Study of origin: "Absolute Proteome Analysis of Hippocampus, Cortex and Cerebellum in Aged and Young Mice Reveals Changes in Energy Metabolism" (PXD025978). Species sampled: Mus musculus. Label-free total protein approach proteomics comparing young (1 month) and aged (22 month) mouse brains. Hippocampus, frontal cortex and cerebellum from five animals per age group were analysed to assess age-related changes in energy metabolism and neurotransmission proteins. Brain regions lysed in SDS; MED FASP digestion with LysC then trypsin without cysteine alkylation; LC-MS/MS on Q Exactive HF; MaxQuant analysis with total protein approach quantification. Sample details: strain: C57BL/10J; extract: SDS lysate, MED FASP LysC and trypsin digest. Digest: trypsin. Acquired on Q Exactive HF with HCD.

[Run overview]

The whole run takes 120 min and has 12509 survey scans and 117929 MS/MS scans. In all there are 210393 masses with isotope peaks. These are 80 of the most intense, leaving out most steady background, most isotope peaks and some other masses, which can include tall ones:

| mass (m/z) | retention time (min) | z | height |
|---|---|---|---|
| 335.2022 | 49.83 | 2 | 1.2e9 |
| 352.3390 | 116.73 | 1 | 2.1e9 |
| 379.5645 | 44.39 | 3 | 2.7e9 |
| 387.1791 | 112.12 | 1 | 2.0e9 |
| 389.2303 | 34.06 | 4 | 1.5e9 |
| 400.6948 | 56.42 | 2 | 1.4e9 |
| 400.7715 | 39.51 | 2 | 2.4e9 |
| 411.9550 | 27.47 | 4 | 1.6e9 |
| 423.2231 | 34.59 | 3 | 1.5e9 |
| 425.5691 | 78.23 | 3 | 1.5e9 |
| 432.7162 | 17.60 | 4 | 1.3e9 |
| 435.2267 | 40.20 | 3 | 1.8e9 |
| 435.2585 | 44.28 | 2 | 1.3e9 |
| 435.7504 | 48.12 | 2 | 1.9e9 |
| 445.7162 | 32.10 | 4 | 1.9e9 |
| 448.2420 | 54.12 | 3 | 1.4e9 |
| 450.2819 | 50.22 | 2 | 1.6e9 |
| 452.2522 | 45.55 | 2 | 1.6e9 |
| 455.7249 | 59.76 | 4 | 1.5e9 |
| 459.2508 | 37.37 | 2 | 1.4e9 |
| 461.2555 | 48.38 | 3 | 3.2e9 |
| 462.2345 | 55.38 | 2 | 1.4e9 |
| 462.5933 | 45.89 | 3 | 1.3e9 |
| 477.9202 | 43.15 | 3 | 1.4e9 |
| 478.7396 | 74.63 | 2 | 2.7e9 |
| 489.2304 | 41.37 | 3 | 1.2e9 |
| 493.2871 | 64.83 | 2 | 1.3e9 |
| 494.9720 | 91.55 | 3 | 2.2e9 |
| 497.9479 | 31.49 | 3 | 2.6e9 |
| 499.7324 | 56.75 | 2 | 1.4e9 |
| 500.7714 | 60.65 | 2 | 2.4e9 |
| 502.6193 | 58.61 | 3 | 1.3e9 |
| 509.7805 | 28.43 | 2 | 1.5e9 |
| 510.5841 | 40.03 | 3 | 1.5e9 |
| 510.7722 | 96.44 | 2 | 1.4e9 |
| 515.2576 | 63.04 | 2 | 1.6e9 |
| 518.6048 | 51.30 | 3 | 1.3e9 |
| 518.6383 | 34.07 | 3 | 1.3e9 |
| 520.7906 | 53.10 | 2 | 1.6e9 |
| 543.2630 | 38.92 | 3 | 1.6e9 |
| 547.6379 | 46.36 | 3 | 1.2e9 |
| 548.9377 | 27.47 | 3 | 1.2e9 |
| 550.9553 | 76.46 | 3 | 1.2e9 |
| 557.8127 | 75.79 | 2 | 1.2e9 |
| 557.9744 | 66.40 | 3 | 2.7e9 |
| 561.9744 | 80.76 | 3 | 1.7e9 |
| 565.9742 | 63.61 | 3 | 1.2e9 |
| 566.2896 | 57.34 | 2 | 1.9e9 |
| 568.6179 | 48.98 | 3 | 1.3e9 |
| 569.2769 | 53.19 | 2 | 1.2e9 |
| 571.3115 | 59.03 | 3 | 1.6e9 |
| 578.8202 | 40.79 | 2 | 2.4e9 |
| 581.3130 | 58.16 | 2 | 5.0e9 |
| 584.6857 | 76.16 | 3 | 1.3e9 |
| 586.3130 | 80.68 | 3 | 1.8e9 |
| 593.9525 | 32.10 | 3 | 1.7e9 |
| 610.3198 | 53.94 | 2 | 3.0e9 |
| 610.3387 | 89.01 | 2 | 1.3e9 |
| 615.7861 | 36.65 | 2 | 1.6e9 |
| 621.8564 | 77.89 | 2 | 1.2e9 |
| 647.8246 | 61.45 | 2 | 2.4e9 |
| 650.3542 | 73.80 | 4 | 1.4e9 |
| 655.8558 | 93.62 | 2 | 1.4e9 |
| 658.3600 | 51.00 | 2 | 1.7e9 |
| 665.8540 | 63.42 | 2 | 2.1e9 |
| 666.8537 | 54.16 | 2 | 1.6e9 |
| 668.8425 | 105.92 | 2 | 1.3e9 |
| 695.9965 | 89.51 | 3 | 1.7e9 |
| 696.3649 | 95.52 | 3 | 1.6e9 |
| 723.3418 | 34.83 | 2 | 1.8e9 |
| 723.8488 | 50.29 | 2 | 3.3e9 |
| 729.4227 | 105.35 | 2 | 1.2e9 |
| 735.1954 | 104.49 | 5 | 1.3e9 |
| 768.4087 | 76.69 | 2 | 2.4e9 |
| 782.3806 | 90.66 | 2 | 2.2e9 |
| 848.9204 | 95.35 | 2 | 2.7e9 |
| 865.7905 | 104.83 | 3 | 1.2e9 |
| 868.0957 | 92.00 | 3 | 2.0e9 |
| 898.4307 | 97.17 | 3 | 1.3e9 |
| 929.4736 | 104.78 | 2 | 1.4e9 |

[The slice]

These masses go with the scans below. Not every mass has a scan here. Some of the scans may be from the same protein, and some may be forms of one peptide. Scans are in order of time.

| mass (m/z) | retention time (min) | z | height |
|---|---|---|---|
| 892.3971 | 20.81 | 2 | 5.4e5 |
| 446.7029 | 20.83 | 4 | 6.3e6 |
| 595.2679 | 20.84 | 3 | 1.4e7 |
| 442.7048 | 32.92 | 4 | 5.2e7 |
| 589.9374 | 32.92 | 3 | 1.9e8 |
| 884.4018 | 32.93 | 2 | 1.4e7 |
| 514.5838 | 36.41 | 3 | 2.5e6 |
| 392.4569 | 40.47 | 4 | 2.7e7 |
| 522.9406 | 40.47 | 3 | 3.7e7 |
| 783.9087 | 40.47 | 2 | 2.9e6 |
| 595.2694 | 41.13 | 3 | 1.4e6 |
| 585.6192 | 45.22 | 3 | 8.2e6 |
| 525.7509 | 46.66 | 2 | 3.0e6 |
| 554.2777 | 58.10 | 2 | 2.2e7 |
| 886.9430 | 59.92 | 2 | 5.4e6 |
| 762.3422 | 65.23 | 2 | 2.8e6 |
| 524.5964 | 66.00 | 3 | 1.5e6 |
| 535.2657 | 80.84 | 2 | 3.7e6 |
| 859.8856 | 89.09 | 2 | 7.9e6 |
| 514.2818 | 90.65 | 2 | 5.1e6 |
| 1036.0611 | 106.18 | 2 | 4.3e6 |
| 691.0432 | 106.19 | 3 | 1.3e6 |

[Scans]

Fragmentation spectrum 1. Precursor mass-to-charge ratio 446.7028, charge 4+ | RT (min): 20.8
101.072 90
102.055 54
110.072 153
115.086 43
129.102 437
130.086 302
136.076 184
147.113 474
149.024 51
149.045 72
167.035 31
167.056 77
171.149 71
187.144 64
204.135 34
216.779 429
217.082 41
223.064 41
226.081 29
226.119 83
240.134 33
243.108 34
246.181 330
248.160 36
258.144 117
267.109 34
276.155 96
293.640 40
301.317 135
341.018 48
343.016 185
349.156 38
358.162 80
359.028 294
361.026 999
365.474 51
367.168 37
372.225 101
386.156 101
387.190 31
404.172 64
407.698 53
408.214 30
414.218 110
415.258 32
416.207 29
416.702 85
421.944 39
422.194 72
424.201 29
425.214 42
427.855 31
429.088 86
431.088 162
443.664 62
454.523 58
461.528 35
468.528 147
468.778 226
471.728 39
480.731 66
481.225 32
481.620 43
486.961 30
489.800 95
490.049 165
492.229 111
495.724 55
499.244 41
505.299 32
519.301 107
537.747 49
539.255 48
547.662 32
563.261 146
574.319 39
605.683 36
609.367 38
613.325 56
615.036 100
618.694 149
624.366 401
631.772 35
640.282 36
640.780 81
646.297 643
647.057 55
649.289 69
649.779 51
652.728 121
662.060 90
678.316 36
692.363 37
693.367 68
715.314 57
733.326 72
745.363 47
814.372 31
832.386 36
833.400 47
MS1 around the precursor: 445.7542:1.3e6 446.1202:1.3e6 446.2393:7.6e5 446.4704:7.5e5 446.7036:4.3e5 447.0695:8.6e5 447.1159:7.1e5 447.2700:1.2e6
Identified fragments: 101.072 imm Q | 102.055 a1 | 110.072 imm H | 129.102 y1-H2O | 130.086 y1-NH3 | 147.113 y1 | 258.144 y2-H2O | 267.109 b2 | 276.155 y2 | 293.640 b5-H2O²⁺ | 358.162 b6-H2O²⁺ | 367.168 b6²⁺ | 386.156 b3-H2O | 387.190 y3-H2O | 404.172 b3 | 407.698 b7-H2O²⁺ | 416.702 b7²⁺ | 471.728 b8-H2O²⁺ | 480.731 b8²⁺ | 492.229 y4 | 499.244 b4-H2O | 537.747 b9²⁺ | 563.261 y5 | 715.314 b6-H2O | 733.326 b6 | 832.386 b7
Top candidate: EHHLSEVQNM[Oxidation]ASEEK [99%]
Source protein: Isocitrate dehydrogenase [NAD] subunit, mitochondrial (Idh3b, Q91VA7)

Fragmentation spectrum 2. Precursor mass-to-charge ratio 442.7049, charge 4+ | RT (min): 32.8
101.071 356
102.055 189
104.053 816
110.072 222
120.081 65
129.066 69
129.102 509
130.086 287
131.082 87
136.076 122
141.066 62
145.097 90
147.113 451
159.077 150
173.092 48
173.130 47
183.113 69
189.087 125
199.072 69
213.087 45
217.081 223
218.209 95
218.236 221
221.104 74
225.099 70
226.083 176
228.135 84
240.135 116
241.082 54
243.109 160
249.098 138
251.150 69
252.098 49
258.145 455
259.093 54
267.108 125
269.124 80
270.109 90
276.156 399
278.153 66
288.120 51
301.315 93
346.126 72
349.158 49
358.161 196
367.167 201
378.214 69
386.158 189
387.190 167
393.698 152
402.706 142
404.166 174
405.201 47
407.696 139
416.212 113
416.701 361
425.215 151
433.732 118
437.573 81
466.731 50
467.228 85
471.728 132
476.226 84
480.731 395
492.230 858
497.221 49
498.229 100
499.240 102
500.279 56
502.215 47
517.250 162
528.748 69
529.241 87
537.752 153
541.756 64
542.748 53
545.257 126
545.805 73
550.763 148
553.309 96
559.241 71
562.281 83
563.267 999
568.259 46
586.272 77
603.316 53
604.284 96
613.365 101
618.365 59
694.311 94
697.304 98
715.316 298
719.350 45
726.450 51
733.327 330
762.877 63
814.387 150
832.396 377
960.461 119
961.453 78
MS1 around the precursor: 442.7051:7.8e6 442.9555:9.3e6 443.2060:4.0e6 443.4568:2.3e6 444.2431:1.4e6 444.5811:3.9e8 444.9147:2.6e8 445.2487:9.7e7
Compared with scan 1, this peptide measures about 15.99 Da lighter. Shared peaks include scan 1's b7, b7²⁺, b8²⁺, b9²⁺, y1, y2, y4 and y5.
Identified fragments: 101.071 imm Q | 102.055 a1 | 104.053 imm M | 110.072 imm H | 129.102 y1-H2O | 130.086 y1-NH3 | 131.082 internal-AS-CO | 141.066 internal-AS-H2O | 147.113 y1 | 159.077 internal-AS | 189.087 internal-SE-CO | 199.072 internal-SE-H2O | 217.081 internal-SE | 228.135 internal-VQ | 241.082 internal-EE-H2O | 243.109 internal-QN | 249.098 b2-H2O | 251.150 internal-HL | 258.145 y2-H2O | 259.093 internal-EE | 267.108 b2 | 270.109 internal-ASE-H2O | 276.156 y2 | 288.120 internal-ASE | 346.126 internal-SEE | 358.161 b6-H2O²⁺ | 367.167 b6²⁺ | 386.158 b3-H2O | 387.190 y3-H2O | 404.166 b3 | 405.201 y3 | 407.696 b7-H2O²⁺ | 416.701 b7²⁺ | 467.228 internal-HLSE | 471.728 b8-H2O²⁺ | 480.731 b8²⁺ | 492.230 y4 | 499.240 b4-H2O | 517.250 b4 | 528.748 b9-H2O²⁺ | 529.241 b9-NH3²⁺ | 537.752 b9²⁺ | 545.257 y5-H2O | 563.267 y5 | 586.272 b5-H2O | 604.284 b5 | 694.311 y6 | 715.316 b6-H2O | 733.327 b6 | 814.387 b7-H2O | 832.396 b7 | 960.461 b8
Top candidate: EHHLSEVQNMASEEK [99%]
Source protein: Isocitrate dehydrogenase [NAD] subunit, mitochondrial (Idh3b, Q91VA7)

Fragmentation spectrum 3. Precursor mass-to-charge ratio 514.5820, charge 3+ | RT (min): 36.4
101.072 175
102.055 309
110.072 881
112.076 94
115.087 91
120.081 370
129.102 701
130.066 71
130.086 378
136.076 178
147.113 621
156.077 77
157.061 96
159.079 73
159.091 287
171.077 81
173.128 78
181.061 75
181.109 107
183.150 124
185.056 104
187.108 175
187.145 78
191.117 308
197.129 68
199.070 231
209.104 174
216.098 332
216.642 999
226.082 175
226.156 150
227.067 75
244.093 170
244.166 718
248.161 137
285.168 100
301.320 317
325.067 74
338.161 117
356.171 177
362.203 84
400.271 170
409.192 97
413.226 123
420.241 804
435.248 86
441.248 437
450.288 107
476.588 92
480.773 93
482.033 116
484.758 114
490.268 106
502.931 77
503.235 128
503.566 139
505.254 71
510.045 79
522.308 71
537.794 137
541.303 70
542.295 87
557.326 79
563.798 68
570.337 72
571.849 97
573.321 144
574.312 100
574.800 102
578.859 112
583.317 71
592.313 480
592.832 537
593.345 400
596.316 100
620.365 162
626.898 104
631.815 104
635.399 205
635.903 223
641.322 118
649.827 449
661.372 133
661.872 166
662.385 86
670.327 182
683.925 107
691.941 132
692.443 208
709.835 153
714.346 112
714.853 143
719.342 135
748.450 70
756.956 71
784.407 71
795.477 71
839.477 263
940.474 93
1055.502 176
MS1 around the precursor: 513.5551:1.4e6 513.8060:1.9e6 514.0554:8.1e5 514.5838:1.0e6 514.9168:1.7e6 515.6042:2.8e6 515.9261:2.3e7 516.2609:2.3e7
Identified fragments: 102.055 imm E | 129.102 y1-H2O | 130.086 y1-NH3 | 147.113 y1 | 159.091 imm W | 216.098 a2 | 226.082 b2-H2O | 226.156 y2-H2O | 227.067 b2-NH3 | 244.093 b2 | 244.166 y2 | 420.241 y8²⁺ | 563.798 y10²⁺ | 583.317 y11-H2O²⁺ | 592.313 y11²⁺ | 596.316 internal-PRGPST | 641.322 y12-NH3²⁺ | 649.827 y12²⁺ | 714.346 y13²⁺ | 714.853 y13²⁺ iso1 | 839.477 y8
Top candidate: NEDGTWPRGPSTPK [99%]
Source protein: Ubiquitin carboxyl-terminal hydrolase 15 (Usp15, Q8R5H1)

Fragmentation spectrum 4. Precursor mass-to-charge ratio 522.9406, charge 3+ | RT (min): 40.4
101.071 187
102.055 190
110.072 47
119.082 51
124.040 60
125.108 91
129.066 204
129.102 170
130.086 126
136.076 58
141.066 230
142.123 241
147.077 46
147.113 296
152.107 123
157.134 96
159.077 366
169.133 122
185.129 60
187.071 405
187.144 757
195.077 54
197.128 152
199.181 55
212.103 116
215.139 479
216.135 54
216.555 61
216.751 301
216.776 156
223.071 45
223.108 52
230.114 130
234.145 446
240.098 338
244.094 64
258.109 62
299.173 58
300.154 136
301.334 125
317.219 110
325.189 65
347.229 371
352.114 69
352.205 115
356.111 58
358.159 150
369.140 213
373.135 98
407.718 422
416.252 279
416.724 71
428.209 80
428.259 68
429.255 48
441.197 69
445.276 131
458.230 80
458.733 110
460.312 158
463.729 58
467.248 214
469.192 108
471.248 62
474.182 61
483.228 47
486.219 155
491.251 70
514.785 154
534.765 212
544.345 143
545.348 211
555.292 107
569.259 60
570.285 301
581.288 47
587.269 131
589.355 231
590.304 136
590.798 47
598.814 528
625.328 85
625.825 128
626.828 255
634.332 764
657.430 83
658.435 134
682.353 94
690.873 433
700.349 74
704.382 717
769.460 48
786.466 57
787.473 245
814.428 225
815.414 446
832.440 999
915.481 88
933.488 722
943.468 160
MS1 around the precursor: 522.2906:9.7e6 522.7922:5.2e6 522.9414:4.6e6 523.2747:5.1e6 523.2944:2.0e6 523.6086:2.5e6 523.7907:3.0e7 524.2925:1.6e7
Identified fragments: 101.071 imm Q | 102.055 imm E | 129.102 y1-H2O | 130.086 y1-NH3 | 136.076 imm Y | 147.113 y1 | 159.077 a2 | 187.071 b2 | 300.154 b3 | 416.252 y6²⁺ | 555.292 y8²⁺ | 590.304 y9-NH3²⁺ | 598.814 y9²⁺ | 625.328 y10-H2O²⁺ | 625.825 y10-NH3²⁺ | 634.332 y10²⁺ | 690.873 y11²⁺
Top candidate: GELASYDMQLRRK [99%]
Source protein: Isocitrate dehydrogenase [NAD] subunit, mitochondrial (Idh3b, Q91VA7)
Apparently also in the isolation window: LTQDEIISK, 2+, precursor 523.79. Ions: 215.139 b2 | 234.145 y2 | 347.229 y3 | 460.312 y4 | 587.269 b5 | 589.355 y5 | 700.349 b6 | 704.382 y6 | 832.440 y7 | 933.488 y8

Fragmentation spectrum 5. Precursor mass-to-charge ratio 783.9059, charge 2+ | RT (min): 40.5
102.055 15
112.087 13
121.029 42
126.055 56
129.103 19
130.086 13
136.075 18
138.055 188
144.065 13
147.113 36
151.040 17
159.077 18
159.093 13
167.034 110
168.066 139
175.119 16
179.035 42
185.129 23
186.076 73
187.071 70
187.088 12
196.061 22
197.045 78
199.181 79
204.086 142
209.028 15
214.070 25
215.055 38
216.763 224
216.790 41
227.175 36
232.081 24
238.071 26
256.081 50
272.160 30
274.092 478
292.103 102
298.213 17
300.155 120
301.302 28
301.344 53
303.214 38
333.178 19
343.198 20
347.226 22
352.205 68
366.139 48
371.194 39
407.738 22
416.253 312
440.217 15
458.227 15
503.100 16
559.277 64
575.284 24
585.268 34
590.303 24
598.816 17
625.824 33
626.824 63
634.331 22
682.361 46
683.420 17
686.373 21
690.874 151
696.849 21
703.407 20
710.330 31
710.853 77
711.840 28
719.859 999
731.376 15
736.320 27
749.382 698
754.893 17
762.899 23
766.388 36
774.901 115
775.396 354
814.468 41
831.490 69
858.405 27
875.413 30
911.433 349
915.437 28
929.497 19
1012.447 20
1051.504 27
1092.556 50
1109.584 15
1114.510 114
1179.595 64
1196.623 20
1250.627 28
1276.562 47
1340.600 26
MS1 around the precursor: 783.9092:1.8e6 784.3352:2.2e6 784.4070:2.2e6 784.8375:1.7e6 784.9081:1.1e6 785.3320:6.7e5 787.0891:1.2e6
Same neutral mass as scan 4, at another charge and at about the same time. Recurring here: that scan's b2, b3, y1, y6²⁺, y9²⁺, y10²⁺ and y11²⁺.
Identified fragments: 102.055 imm E | 112.087 imm R-NH3 | 129.103 y1-H2O | 130.086 y1-NH3 | 136.075 imm Y | 147.113 y1 | 159.077 a2 | 187.071 b2 | 272.160 a3 | 300.155 b3 | 303.214 y2 | 343.198 a4 | 371.194 b4 | 407.738 y6-NH3²⁺ | 416.253 y6²⁺ | 440.217 b5-H2O | 458.227 b5 | 590.303 y9-NH3²⁺ | 598.816 y9²⁺ | 625.824 y10-NH3²⁺ | 634.331 y10²⁺ | 682.361 y11-NH3²⁺ | 690.874 y11²⁺ | 710.853 b12²⁺ | 736.320 b7 | 774.901 parent-H2O²⁺ | 775.396 parent-NH3²⁺ | 814.468 y6-NH3 | 831.490 y6 | 929.497 y7-NH3 | 1092.556 y8-NH3 | 1109.584 y8 | 1179.595 y9-NH3 | 1196.623 y9 | 1250.627 y10-NH3
Top candidate: GELASYDMQLRRK [99%]
Source protein: Isocitrate dehydrogenase [NAD] subunit, mitochondrial (Idh3b, Q91VA7)

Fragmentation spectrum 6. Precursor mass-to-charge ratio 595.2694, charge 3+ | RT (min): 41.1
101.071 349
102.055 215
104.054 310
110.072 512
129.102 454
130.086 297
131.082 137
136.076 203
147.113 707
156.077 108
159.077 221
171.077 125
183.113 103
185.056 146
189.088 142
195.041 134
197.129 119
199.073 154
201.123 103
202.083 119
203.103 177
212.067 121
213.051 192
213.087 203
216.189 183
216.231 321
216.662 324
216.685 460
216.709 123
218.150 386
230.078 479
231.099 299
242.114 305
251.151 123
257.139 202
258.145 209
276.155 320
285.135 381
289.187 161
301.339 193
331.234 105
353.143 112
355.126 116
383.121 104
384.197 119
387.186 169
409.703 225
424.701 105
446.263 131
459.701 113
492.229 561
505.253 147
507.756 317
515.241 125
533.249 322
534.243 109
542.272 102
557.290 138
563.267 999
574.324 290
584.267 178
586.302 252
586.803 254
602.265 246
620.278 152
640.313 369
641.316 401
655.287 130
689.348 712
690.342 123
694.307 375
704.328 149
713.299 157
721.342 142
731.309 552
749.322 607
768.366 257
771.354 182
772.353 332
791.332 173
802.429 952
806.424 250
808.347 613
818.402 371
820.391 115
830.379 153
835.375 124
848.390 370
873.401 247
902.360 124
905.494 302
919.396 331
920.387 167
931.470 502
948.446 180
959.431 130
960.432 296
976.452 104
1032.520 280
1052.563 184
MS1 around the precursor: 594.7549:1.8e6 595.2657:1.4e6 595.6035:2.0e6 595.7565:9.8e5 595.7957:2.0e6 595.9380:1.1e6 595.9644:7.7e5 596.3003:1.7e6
Identified fragments: 101.071 imm Q | 102.055 a1 | 104.054 imm M | 110.072 imm H | 129.102 y1-H2O | 130.086 y1-NH3 | 147.113 y1 | 203.103 y3²⁺ | 258.145 y2-H2O | 276.155 y2 | 387.186 y3-H2O | 424.701 b7²⁺ | 459.701 y8-H2O²⁺ | 492.229 y4 | 505.253 a4 | 515.241 b4-H2O | 533.249 b4 | 563.267 y5 | 602.265 b5-H2O | 620.278 b5 | 694.307 y6 | 731.309 b6-H2O | 749.322 b6 | 791.332 y7-NH3 | 808.347 y7 | 820.391 a7 | 830.379 b7-H2O | 848.390 b7 | 959.431 b8-NH3 | 976.452 b8
Top candidate: EH[Oxidation]HLSEVQNMASEEK [35%]; EHH[Oxidation]LSEVQNMASEEK [35%]
Source protein: Isocitrate dehydrogenase [NAD] subunit, mitochondrial (Idh3b, Q91VA7), if the peptide is right

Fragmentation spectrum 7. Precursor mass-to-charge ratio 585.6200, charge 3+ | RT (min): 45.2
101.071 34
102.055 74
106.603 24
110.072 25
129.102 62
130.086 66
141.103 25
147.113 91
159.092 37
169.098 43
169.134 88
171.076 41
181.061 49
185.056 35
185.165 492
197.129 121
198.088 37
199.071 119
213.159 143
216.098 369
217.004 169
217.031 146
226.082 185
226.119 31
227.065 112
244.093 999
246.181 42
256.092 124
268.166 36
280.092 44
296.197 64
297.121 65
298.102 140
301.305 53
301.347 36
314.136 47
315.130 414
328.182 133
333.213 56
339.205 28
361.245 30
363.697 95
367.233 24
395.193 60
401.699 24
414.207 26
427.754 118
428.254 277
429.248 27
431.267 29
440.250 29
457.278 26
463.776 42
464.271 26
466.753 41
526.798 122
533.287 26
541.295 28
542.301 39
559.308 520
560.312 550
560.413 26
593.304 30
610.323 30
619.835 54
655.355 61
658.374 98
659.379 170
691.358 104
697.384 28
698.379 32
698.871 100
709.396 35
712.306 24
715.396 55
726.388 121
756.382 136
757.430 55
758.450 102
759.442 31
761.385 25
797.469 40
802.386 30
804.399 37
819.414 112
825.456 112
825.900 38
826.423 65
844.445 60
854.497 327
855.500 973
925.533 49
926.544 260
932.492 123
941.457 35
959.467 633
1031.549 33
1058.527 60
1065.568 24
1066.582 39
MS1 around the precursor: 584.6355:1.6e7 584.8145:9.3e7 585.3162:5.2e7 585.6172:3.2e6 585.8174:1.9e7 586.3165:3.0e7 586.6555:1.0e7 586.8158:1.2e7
Identified fragments: 102.055 imm E | 129.102 y1-H2O | 130.086 y1-NH3 | 147.113 y1 | 159.092 imm W | 216.098 a2 | 226.082 b2-H2O | 227.065 b2-NH3 | 244.093 b2 | 246.181 y2 | 440.250 y4-NH3 | 457.278 y4 | 526.798 y10²⁺ | 541.295 y5-NH3 | 619.835 y11²⁺ | 698.871 y13²⁺ | 756.382 y14²⁺
Top candidate: NEDGTWPRGPSTPNVK [90%]
Source protein: a variant or close relative of Ubiquitin carboxyl-terminal hydrolase 15 (Usp15, Q8R5H1)
Apparently also in the isolation window: RELQQAVLQMEQRK, 3+, precursor 586.32. Ions: 560.312 y4 | 655.355 b5 | 691.358 y5 | 726.388 b6 | 819.414 y6 | 825.456 b7 | 932.492 y7

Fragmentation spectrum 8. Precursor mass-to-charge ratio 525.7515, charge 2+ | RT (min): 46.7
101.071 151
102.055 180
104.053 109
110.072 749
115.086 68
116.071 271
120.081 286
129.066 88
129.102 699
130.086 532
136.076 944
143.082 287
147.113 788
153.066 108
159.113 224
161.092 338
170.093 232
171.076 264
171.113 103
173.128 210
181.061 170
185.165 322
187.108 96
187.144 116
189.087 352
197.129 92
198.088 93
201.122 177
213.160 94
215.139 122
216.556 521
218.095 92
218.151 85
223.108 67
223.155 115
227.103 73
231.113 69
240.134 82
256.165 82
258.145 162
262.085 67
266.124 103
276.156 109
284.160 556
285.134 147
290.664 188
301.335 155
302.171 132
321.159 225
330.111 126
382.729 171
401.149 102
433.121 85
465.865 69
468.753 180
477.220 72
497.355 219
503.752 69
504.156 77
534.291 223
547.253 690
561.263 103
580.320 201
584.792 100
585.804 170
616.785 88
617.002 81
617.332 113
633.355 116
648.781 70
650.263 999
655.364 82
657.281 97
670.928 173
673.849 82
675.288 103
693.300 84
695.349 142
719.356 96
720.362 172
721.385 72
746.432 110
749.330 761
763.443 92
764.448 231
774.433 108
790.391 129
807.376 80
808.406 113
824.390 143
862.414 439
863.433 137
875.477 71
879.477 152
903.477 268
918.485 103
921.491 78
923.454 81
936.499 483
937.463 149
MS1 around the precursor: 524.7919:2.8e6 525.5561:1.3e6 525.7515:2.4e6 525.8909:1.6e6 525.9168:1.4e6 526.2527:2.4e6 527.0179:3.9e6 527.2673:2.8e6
Identified fragments: 102.055 imm E | 129.102 y1-H2O | 130.086 y1-NH3 | 147.113 y1 | 161.092 a2 | 171.076 b2-H2O | 189.087 b2 | 201.122 y2-NH3 | 218.151 y2 | 284.160 b3-H2O | 302.171 b3 | 321.159 y3 | 330.111 internal-CPE | 401.149 internal-PECA | 433.121 internal-CPEC | 547.253 y5 | 650.263 y6 | 749.330 y7 | 862.414 y8
Top candidate: STLVCPECAK [99%]
Source protein: Ubiquitin carboxyl-terminal hydrolase 15 (Usp15, Q8R5H1) (or a close relative)

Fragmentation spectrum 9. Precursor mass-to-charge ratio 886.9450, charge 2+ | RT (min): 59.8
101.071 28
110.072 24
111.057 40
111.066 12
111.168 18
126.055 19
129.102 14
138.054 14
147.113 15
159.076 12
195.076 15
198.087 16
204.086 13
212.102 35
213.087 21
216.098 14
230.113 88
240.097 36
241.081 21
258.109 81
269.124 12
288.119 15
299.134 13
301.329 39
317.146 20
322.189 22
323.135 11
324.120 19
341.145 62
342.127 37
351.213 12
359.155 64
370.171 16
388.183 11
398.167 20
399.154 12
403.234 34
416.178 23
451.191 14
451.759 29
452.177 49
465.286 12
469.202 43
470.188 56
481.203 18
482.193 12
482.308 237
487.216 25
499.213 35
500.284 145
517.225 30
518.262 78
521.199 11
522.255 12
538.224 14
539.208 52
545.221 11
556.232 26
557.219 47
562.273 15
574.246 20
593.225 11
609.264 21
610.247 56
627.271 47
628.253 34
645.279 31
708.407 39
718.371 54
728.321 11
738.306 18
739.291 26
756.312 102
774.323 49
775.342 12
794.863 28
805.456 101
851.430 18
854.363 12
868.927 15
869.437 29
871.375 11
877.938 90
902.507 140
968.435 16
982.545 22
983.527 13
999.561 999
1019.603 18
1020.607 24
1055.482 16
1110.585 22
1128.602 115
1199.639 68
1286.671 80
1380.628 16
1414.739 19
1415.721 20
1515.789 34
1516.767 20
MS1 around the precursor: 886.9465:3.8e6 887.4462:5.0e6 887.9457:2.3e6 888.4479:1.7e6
Identified fragments: 101.071 a1 | 159.076 internal-SA | 198.087 internal-QS-H2O | 216.098 internal-QS | 230.113 a2 | 240.097 b2-H2O | 241.081 b2-NH3 | 258.109 b2 | 288.119 internal-SAE | 299.134 internal-TQS-H2O | 317.146 internal-TQS | 341.145 b3-H2O | 342.127 b3-NH3 | 351.213 internal-PPR | 359.155 b3 | 388.183 internal-TQSA | 416.178 internal-QSAE | 451.759 y8²⁺ | 465.286 y4-NH3 | 469.202 b4-H2O | 470.188 b4-NH3 | 482.308 y4 | 487.216 b4 | 500.284 y9²⁺ | 518.262 internal-PPPPE | 556.232 b5-H2O | 557.219 b5-NH3 | 574.246 b5 | 627.271 b6-H2O | 628.253 b6-NH3 | 645.279 b6 | 708.407 y6 | 756.312 b7-H2O | 774.323 b7 | 805.456 y7 | 871.375 b8 | 877.938 parent-H2O²⁺ | 902.507 y8 | 968.435 b9 | 982.545 y9-NH3 | 999.561 y9 | 1110.585 y10-H2O | 1128.602 y10 | 1199.639 y11 | 1286.671 y12 | 1414.739 y13 | 1515.789 y14
Top candidate: QETQSAEPPPPEPPRI [99%]
Source protein: CD99 antigen-like protein 2 (Cd99l2, Q8BIF0)

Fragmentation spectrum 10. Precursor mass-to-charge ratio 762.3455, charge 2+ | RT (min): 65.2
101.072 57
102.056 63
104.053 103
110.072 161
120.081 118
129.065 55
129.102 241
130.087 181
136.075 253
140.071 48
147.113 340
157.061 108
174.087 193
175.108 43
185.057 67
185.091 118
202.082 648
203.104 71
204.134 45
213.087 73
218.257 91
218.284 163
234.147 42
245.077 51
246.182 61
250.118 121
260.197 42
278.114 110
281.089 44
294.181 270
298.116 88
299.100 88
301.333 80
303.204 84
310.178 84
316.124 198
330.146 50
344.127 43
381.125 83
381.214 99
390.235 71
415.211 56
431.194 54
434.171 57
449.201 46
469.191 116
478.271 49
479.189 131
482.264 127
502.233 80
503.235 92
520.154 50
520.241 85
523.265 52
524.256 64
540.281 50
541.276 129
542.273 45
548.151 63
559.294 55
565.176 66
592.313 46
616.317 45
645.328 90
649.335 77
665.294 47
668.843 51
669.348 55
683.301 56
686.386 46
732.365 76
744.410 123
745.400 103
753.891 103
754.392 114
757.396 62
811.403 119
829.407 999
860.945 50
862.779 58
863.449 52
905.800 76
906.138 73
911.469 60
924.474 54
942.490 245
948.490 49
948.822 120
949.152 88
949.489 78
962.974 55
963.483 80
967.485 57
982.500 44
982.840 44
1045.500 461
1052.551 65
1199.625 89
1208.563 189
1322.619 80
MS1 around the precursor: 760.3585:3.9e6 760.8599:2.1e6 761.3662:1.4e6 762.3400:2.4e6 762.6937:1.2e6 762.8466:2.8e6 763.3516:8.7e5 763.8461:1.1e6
Identified fragments: 129.102 y1-H2O | 130.087 y1-NH3 | 136.075 imm Y | 147.113 y1 | 174.087 a2 | 185.057 b2-NH3 | 185.091 internal-PS | 202.082 b2 | 250.118 internal-NY-CO | 278.114 internal-NY | 298.116 b3-H2O | 299.100 b3-NH3 | 310.178 y2 | 316.124 b3 | 381.125 internal-NYC | 381.214 y3 | 415.211 y7²⁺ | 449.201 internal-PSYT | 479.189 b4 | 482.264 y4 | 520.241 internal-PSYTA | 523.265 y9²⁺ | 565.176 b5-NH3 | 645.328 y5 | 683.301 internal-PSYTAY | 732.365 y6 | 811.403 y7-H2O | 829.407 y7 | 924.474 y8-H2O | 942.490 y8 | 1045.500 y9 | 1208.563 y10 | 1322.619 y11
Top candidate: NSNYCLPSYTAYK [99%]
Source protein: Ubiquitin carboxyl-terminal hydrolase 15 (Usp15, Q8R5H1)

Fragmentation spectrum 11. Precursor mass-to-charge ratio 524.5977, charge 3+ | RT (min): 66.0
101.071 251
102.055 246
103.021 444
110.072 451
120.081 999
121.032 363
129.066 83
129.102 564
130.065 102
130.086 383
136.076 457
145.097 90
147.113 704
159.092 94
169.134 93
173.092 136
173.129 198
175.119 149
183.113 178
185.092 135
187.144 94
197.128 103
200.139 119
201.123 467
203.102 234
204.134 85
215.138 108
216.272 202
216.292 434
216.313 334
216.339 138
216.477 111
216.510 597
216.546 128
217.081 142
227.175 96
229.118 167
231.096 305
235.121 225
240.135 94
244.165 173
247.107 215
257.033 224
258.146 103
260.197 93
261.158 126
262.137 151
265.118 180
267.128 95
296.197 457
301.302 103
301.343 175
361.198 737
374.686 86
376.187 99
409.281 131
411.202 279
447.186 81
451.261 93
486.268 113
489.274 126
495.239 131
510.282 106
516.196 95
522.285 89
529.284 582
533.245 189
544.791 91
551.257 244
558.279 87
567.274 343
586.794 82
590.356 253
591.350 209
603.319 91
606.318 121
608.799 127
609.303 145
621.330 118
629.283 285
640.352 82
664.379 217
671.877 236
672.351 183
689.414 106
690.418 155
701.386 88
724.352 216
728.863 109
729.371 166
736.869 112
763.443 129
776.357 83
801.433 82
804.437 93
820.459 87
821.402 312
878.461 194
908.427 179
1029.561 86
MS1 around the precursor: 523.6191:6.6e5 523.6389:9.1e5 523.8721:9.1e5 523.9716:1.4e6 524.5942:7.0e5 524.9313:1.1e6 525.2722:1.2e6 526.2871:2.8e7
Identified fragments: 101.071 imm Q | 110.072 imm H | 120.081 imm F | 129.102 y1-H2O | 130.086 y1-NH3 | 147.113 y1 | 235.121 b2 | 262.137 y2 | 267.128 b5-H2O²⁺ | 376.187 b7²⁺ | 411.202 y7²⁺ | 447.186 internal-PSDF | 522.285 y4 | 533.245 b5-H2O | 551.257 b5 | 724.352 y6 | 821.402 y7 | 908.427 y8
Top candidate: HPSQTLSPSDFLDK [90%]
Source protein: Glycine receptor subunit alpha-2 (Glra2, Q7TNC8)

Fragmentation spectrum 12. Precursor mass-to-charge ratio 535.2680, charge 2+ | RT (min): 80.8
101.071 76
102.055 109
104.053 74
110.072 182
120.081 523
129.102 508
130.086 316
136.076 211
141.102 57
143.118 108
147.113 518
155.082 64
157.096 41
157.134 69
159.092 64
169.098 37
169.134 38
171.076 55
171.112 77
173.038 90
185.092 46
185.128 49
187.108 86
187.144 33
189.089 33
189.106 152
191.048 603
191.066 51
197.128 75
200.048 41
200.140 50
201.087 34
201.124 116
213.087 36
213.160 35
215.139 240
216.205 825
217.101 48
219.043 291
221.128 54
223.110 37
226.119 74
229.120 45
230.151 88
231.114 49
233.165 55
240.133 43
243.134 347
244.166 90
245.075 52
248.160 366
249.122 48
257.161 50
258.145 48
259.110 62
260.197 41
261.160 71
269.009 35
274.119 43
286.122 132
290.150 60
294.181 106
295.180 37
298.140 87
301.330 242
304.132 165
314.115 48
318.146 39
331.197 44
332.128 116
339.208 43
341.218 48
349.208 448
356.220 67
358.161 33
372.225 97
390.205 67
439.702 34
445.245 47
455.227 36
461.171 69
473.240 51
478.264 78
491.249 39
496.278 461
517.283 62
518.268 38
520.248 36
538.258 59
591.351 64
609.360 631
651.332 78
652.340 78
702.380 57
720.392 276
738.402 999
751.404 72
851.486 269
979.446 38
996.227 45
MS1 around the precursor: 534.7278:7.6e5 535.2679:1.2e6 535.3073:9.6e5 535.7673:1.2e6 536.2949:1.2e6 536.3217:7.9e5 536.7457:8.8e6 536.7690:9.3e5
Identified fragments: 102.055 imm E | 120.081 imm F | 129.102 y1-H2O | 130.086 y1-NH3 | 147.113 y1 | 189.106 internal-CI-CO | 191.048 a2 | 215.139 internal-IE-CO | 217.101 internal-CI | 219.043 b2 | 221.128 internal-FT-CO | 230.151 y2-H2O | 231.114 internal-FT-H2O | 233.165 internal-LF-CO | 243.134 internal-IE | 248.160 y2 | 249.122 internal-FT | 261.160 internal-LF | 304.132 a3 | 314.115 b3-H2O | 331.197 y3-H2O | 332.128 b3 | 349.208 y3 | 356.220 internal-IEL | 390.205 internal-ELF | 461.171 b4 | 478.264 y4-H2O | 491.249 internal-ELFT | 496.278 y4 | 591.351 y5-H2O | 609.360 y5 | 720.392 y6-H2O | 738.402 y6 | 851.486 y7
Top candidate: DCIELFTTK [99%]
Source protein: Ubiquitin carboxyl-terminal hydrolase 15 (Usp15, Q8R5H1)

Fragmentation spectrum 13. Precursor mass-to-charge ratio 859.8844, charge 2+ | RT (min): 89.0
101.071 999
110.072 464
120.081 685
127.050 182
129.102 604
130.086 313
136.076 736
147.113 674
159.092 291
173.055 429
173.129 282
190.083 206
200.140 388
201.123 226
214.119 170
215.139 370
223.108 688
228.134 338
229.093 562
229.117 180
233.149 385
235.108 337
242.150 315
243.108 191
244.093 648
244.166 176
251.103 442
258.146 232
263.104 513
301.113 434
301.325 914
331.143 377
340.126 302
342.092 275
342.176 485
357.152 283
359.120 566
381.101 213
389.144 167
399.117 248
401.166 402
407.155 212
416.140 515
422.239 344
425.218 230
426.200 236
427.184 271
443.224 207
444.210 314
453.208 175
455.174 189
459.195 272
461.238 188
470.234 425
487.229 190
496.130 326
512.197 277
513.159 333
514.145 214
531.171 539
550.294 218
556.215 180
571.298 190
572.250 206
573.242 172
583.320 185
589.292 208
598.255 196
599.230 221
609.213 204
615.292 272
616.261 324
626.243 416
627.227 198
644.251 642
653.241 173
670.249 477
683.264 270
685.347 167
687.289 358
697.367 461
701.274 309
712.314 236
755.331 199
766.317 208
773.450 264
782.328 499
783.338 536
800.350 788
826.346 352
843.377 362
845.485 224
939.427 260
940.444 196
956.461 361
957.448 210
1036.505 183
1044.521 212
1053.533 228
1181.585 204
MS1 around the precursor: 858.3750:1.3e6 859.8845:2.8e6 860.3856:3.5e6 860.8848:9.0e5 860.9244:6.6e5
Identified fragments: 101.071 imm Q | 173.055 b2 | 215.139 y2-H2O | 233.149 y2 | 301.113 b3 | 331.143 internal-NCL | 342.176 internal-NNL | 357.152 internal-QNN | 359.120 internal-DQD | 399.117 b4-NH3 | 401.166 internal-DDLG | 416.140 b4 | 443.224 y4-H2O | 444.210 y4-NH3 | 461.238 y4 | 470.234 internal-LQNN | 513.159 b5-H2O | 514.145 b5-NH3 | 531.171 b5 | 589.292 y5 | 616.261 a6 | 626.243 b6-H2O | 627.227 b6-NH3 | 644.251 b6 | 683.264 b7-H2O | 685.347 y6-NH3 | 701.274 b7 | 782.328 b8-H2O | 800.350 b8
Top candidate: GDQDDLGVNCLQNNLT [99%]
Source protein: Chondroitin sulfate proteoglycan 5 (Cspg5, Q71M36)

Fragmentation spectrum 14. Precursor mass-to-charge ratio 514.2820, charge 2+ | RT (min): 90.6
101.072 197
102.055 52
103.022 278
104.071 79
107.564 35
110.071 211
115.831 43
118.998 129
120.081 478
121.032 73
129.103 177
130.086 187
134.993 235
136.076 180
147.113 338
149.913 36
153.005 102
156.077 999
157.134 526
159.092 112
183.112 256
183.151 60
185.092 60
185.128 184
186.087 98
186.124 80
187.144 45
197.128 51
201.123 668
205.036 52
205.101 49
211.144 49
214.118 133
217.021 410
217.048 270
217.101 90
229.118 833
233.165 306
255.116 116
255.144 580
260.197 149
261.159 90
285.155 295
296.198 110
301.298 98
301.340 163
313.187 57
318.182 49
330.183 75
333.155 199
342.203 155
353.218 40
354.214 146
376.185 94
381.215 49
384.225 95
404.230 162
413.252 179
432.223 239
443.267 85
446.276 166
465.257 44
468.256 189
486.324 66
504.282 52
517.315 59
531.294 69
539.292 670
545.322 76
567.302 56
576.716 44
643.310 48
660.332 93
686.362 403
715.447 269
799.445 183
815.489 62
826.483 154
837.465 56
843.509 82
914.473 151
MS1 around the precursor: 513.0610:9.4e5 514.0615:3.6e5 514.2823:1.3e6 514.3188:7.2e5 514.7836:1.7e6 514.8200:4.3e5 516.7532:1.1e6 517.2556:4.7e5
Identified fragments: 110.071 imm H | 120.081 imm F | 156.077 y1 | 201.123 a2 | 229.118 b2 | 255.144 y2 | 285.155 internal-ANV | 313.187 internal-NVV | 333.155 internal-FAN | 342.203 b3 | 354.214 y3 | 376.185 internal-DLF | 384.225 internal-ANVV | 432.223 internal-FANV | 468.256 y4 | 539.292 y5 | 686.362 y6 | 799.445 y7 | 914.473 y8
Top candidate: LDLFANVVH [99%]
Source protein: Isocitrate dehydrogenase [NAD] subunit, mitochondrial (Idh3b, Q91VA7)

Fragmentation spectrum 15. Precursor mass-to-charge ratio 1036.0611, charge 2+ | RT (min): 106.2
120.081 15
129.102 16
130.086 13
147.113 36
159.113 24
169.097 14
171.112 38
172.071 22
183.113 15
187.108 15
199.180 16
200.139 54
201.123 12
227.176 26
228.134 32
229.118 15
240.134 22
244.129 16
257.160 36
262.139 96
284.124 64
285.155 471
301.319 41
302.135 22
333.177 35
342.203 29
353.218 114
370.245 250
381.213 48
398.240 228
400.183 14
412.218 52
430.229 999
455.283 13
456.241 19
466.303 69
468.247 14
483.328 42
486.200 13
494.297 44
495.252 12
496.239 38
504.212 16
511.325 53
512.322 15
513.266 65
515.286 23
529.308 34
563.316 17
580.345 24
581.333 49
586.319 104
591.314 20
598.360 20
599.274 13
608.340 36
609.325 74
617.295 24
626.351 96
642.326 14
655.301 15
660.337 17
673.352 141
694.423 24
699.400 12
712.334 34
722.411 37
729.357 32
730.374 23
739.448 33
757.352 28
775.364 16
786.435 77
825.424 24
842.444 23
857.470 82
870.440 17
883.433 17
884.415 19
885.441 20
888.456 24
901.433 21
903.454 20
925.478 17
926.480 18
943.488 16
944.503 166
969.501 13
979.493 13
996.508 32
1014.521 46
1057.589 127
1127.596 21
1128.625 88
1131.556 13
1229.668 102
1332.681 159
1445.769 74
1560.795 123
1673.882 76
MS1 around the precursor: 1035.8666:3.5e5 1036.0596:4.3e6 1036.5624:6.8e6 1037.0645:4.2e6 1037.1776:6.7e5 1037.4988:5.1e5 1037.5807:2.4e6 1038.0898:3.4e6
Identified fragments: 129.102 y1-H2O | 130.086 y1-NH3 | 147.113 y1 | 169.097 internal-PA | 171.112 b2 | 172.071 internal-GN | 183.113 internal-LS-H2O | 199.180 internal-IL-CO | 200.139 internal-NI-CO | 201.123 internal-LS | 227.176 internal-IL | 228.134 internal-NI | 229.118 internal-LD | 244.129 y2-H2O | 257.160 a3 | 262.139 y2 | 284.124 internal-PAD | 285.155 b3 | 333.177 y3 | 342.203 internal-ILD | 370.245 a4 | 381.213 b4-NH3 | 398.240 b4 | 412.218 y4-H2O | 430.229 y4 | 455.283 internal-ILDL | 483.328 a5 | 494.297 b5-NH3 | 511.325 b5 | 586.319 y6 | 598.360 a6 | 608.340 b6-H2O | 609.325 b6-NH3 | 626.351 b6 | 673.352 y7 | 722.411 b7-NH3 | 786.435 y8 | 825.424 b8-NH3 | 842.444 b8 | 857.470 y9 | 925.478 b9-H2O | 926.480 b9-H2O iso1 | 943.488 b9 | 944.503 y10 | 996.508 b10-H2O | 1014.521 b10 | 1057.589 y11 | 1128.625 y12 | 1229.668 y13 | 1332.681 y14 | 1445.769 y15 | 1560.795 y16 | 1673.882 y17
Top candidate: IGNILDLCTALSALSGVPADK [99%]
Source protein: Ubiquitin carboxyl-terminal hydrolase 15 (Usp15, Q8R5H1)

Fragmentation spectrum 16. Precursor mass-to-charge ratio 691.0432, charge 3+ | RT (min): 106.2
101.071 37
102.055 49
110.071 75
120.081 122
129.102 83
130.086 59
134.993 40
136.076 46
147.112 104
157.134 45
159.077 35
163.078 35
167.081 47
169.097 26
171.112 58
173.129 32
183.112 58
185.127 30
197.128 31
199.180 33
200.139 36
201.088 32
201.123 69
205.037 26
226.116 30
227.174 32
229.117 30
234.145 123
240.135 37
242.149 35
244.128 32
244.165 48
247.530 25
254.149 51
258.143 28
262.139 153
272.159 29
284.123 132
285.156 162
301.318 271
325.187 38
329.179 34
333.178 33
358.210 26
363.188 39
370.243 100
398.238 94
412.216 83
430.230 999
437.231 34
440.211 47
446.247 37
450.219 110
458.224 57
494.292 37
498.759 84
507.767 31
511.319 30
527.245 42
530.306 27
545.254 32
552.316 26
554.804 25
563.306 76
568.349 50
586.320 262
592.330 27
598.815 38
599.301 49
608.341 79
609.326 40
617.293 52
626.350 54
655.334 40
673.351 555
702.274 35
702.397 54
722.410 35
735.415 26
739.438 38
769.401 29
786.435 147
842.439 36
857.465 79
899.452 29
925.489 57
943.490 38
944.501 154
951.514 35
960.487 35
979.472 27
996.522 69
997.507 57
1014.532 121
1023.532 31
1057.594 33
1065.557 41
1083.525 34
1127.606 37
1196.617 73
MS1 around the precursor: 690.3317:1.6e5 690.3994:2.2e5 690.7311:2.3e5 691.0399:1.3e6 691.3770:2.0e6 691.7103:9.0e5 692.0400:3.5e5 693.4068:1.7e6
Same neutral mass as scan 15, in a different charge state and at about the same time. Recurring here: that scan's y3, y4, y6, y7, y8, y9, y10 and y11.
Identified fragments: 129.102 y1-H2O | 130.086 y1-NH3 | 147.112 y1 | 157.134 internal-AL-CO | 159.077 internal-SA | 169.097 internal-PA | 171.112 b2 | 173.129 internal-LS-CO | 183.112 internal-LS-H2O | 185.127 internal-AL | 197.128 internal-VP | 199.180 internal-IL-CO | 201.123 internal-LS | 227.174 internal-IL | 229.117 internal-LD | 240.135 internal-LSG-H2O | 244.128 y2-H2O | 254.149 internal-GVP | 258.143 internal-LSG | 262.139 y2 | 272.159 internal-ALS | 284.123 internal-PAD | 285.156 b3 | 325.187 internal-GVPA | 329.179 internal-ALSG | 333.178 y3 | 370.243 a4 | 398.238 b4 | 412.216 y4-H2O | 430.230 y4 | 494.292 b5-NH3 | 511.319 b5 | 586.320 y6 | 608.341 b6-H2O | 609.326 b6-NH3 | 626.350 b6 | 655.334 y7-H2O | 673.351 y7 | 722.410 b7-NH3 | 739.438 b7 | 769.401 y8-NH3 | 786.435 y8 | 842.439 b8 | 857.465 y9 | 925.489 b9-H2O | 943.490 b9 | 944.501 y10 | 996.522 b10-H2O | 997.507 b10-NH3 | 1014.532 b10 | 1057.594 y11 | 1127.606 b11 | 1196.617 b12-H2O
Top candidate: IGNILDLCTALSALSGVPADK [99%]
Source protein: Ubiquitin carboxyl-terminal hydrolase 15 (Usp15, Q8R5H1)

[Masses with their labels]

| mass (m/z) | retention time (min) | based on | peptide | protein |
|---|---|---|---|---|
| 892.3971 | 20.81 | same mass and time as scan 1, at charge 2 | EHHLSEVQNM[Oxidation]ASEEK | Idh3b |
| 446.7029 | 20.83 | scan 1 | EHHLSEVQNM[Oxidation]ASEEK | Idh3b |
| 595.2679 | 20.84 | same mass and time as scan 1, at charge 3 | EHHLSEVQNM[Oxidation]ASEEK | Idh3b |
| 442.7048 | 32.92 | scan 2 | EHHLSEVQNMASEEK | Idh3b |
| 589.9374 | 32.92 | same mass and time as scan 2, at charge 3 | EHHLSEVQNMASEEK | Idh3b |
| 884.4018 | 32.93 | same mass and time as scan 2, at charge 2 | EHHLSEVQNMASEEK | Idh3b |
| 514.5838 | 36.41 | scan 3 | NEDGTWPRGPSTPK | Usp15 |
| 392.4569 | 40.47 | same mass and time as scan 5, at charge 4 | GELASYDMQLRRK | Idh3b |
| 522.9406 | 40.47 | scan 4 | GELASYDMQLRRK | Idh3b |
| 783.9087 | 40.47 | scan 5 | GELASYDMQLRRK | Idh3b |
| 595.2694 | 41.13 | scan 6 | EH[Oxidation]HLSEVQNMASEEK (only a guess) | Idh3b, if the peptide is right |
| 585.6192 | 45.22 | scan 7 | NEDGTWPRGPSTPNVK | a variant or close relative of Usp15 |
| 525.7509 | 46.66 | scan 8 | STLVCPECAK | Usp15 (or a close relative) |
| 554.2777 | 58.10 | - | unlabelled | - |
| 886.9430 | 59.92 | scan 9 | QETQSAEPPPPEPPRI | Cd99l2 |
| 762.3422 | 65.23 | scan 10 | NSNYCLPSYTAYK | Usp15 |
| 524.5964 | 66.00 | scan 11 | HPSQTLSPSDFLDK | Glra2 |
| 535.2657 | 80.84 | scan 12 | DCIELFTTK | Usp15 |
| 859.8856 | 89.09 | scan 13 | GDQDDLGVNCLQNNLT | Cspg5 |
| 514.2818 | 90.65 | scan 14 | LDLFANVVH | Idh3b |
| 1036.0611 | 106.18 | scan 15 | IGNILDLCTALSALSGVPADK | Usp15 |
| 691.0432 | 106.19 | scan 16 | IGNILDLCTALSALSGVPADK | Usp15 |

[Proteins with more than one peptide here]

- Scans 1, 2, 4, 5 and 14: 3 peptides of Isocitrate dehydrogenase [NAD] subunit, mitochondrial (Idh3b, Q91VA7). These scans cover residues 81-95 and 122-143 of its 384 residues. Scan 6 may belong here too.
- Scans 3, 7, 8, 10, 12, 15 and 16: 6 peptides of Ubiquitin carboxyl-terminal hydrolase 15 (Usp15, Q8R5H1) or of its close relatives.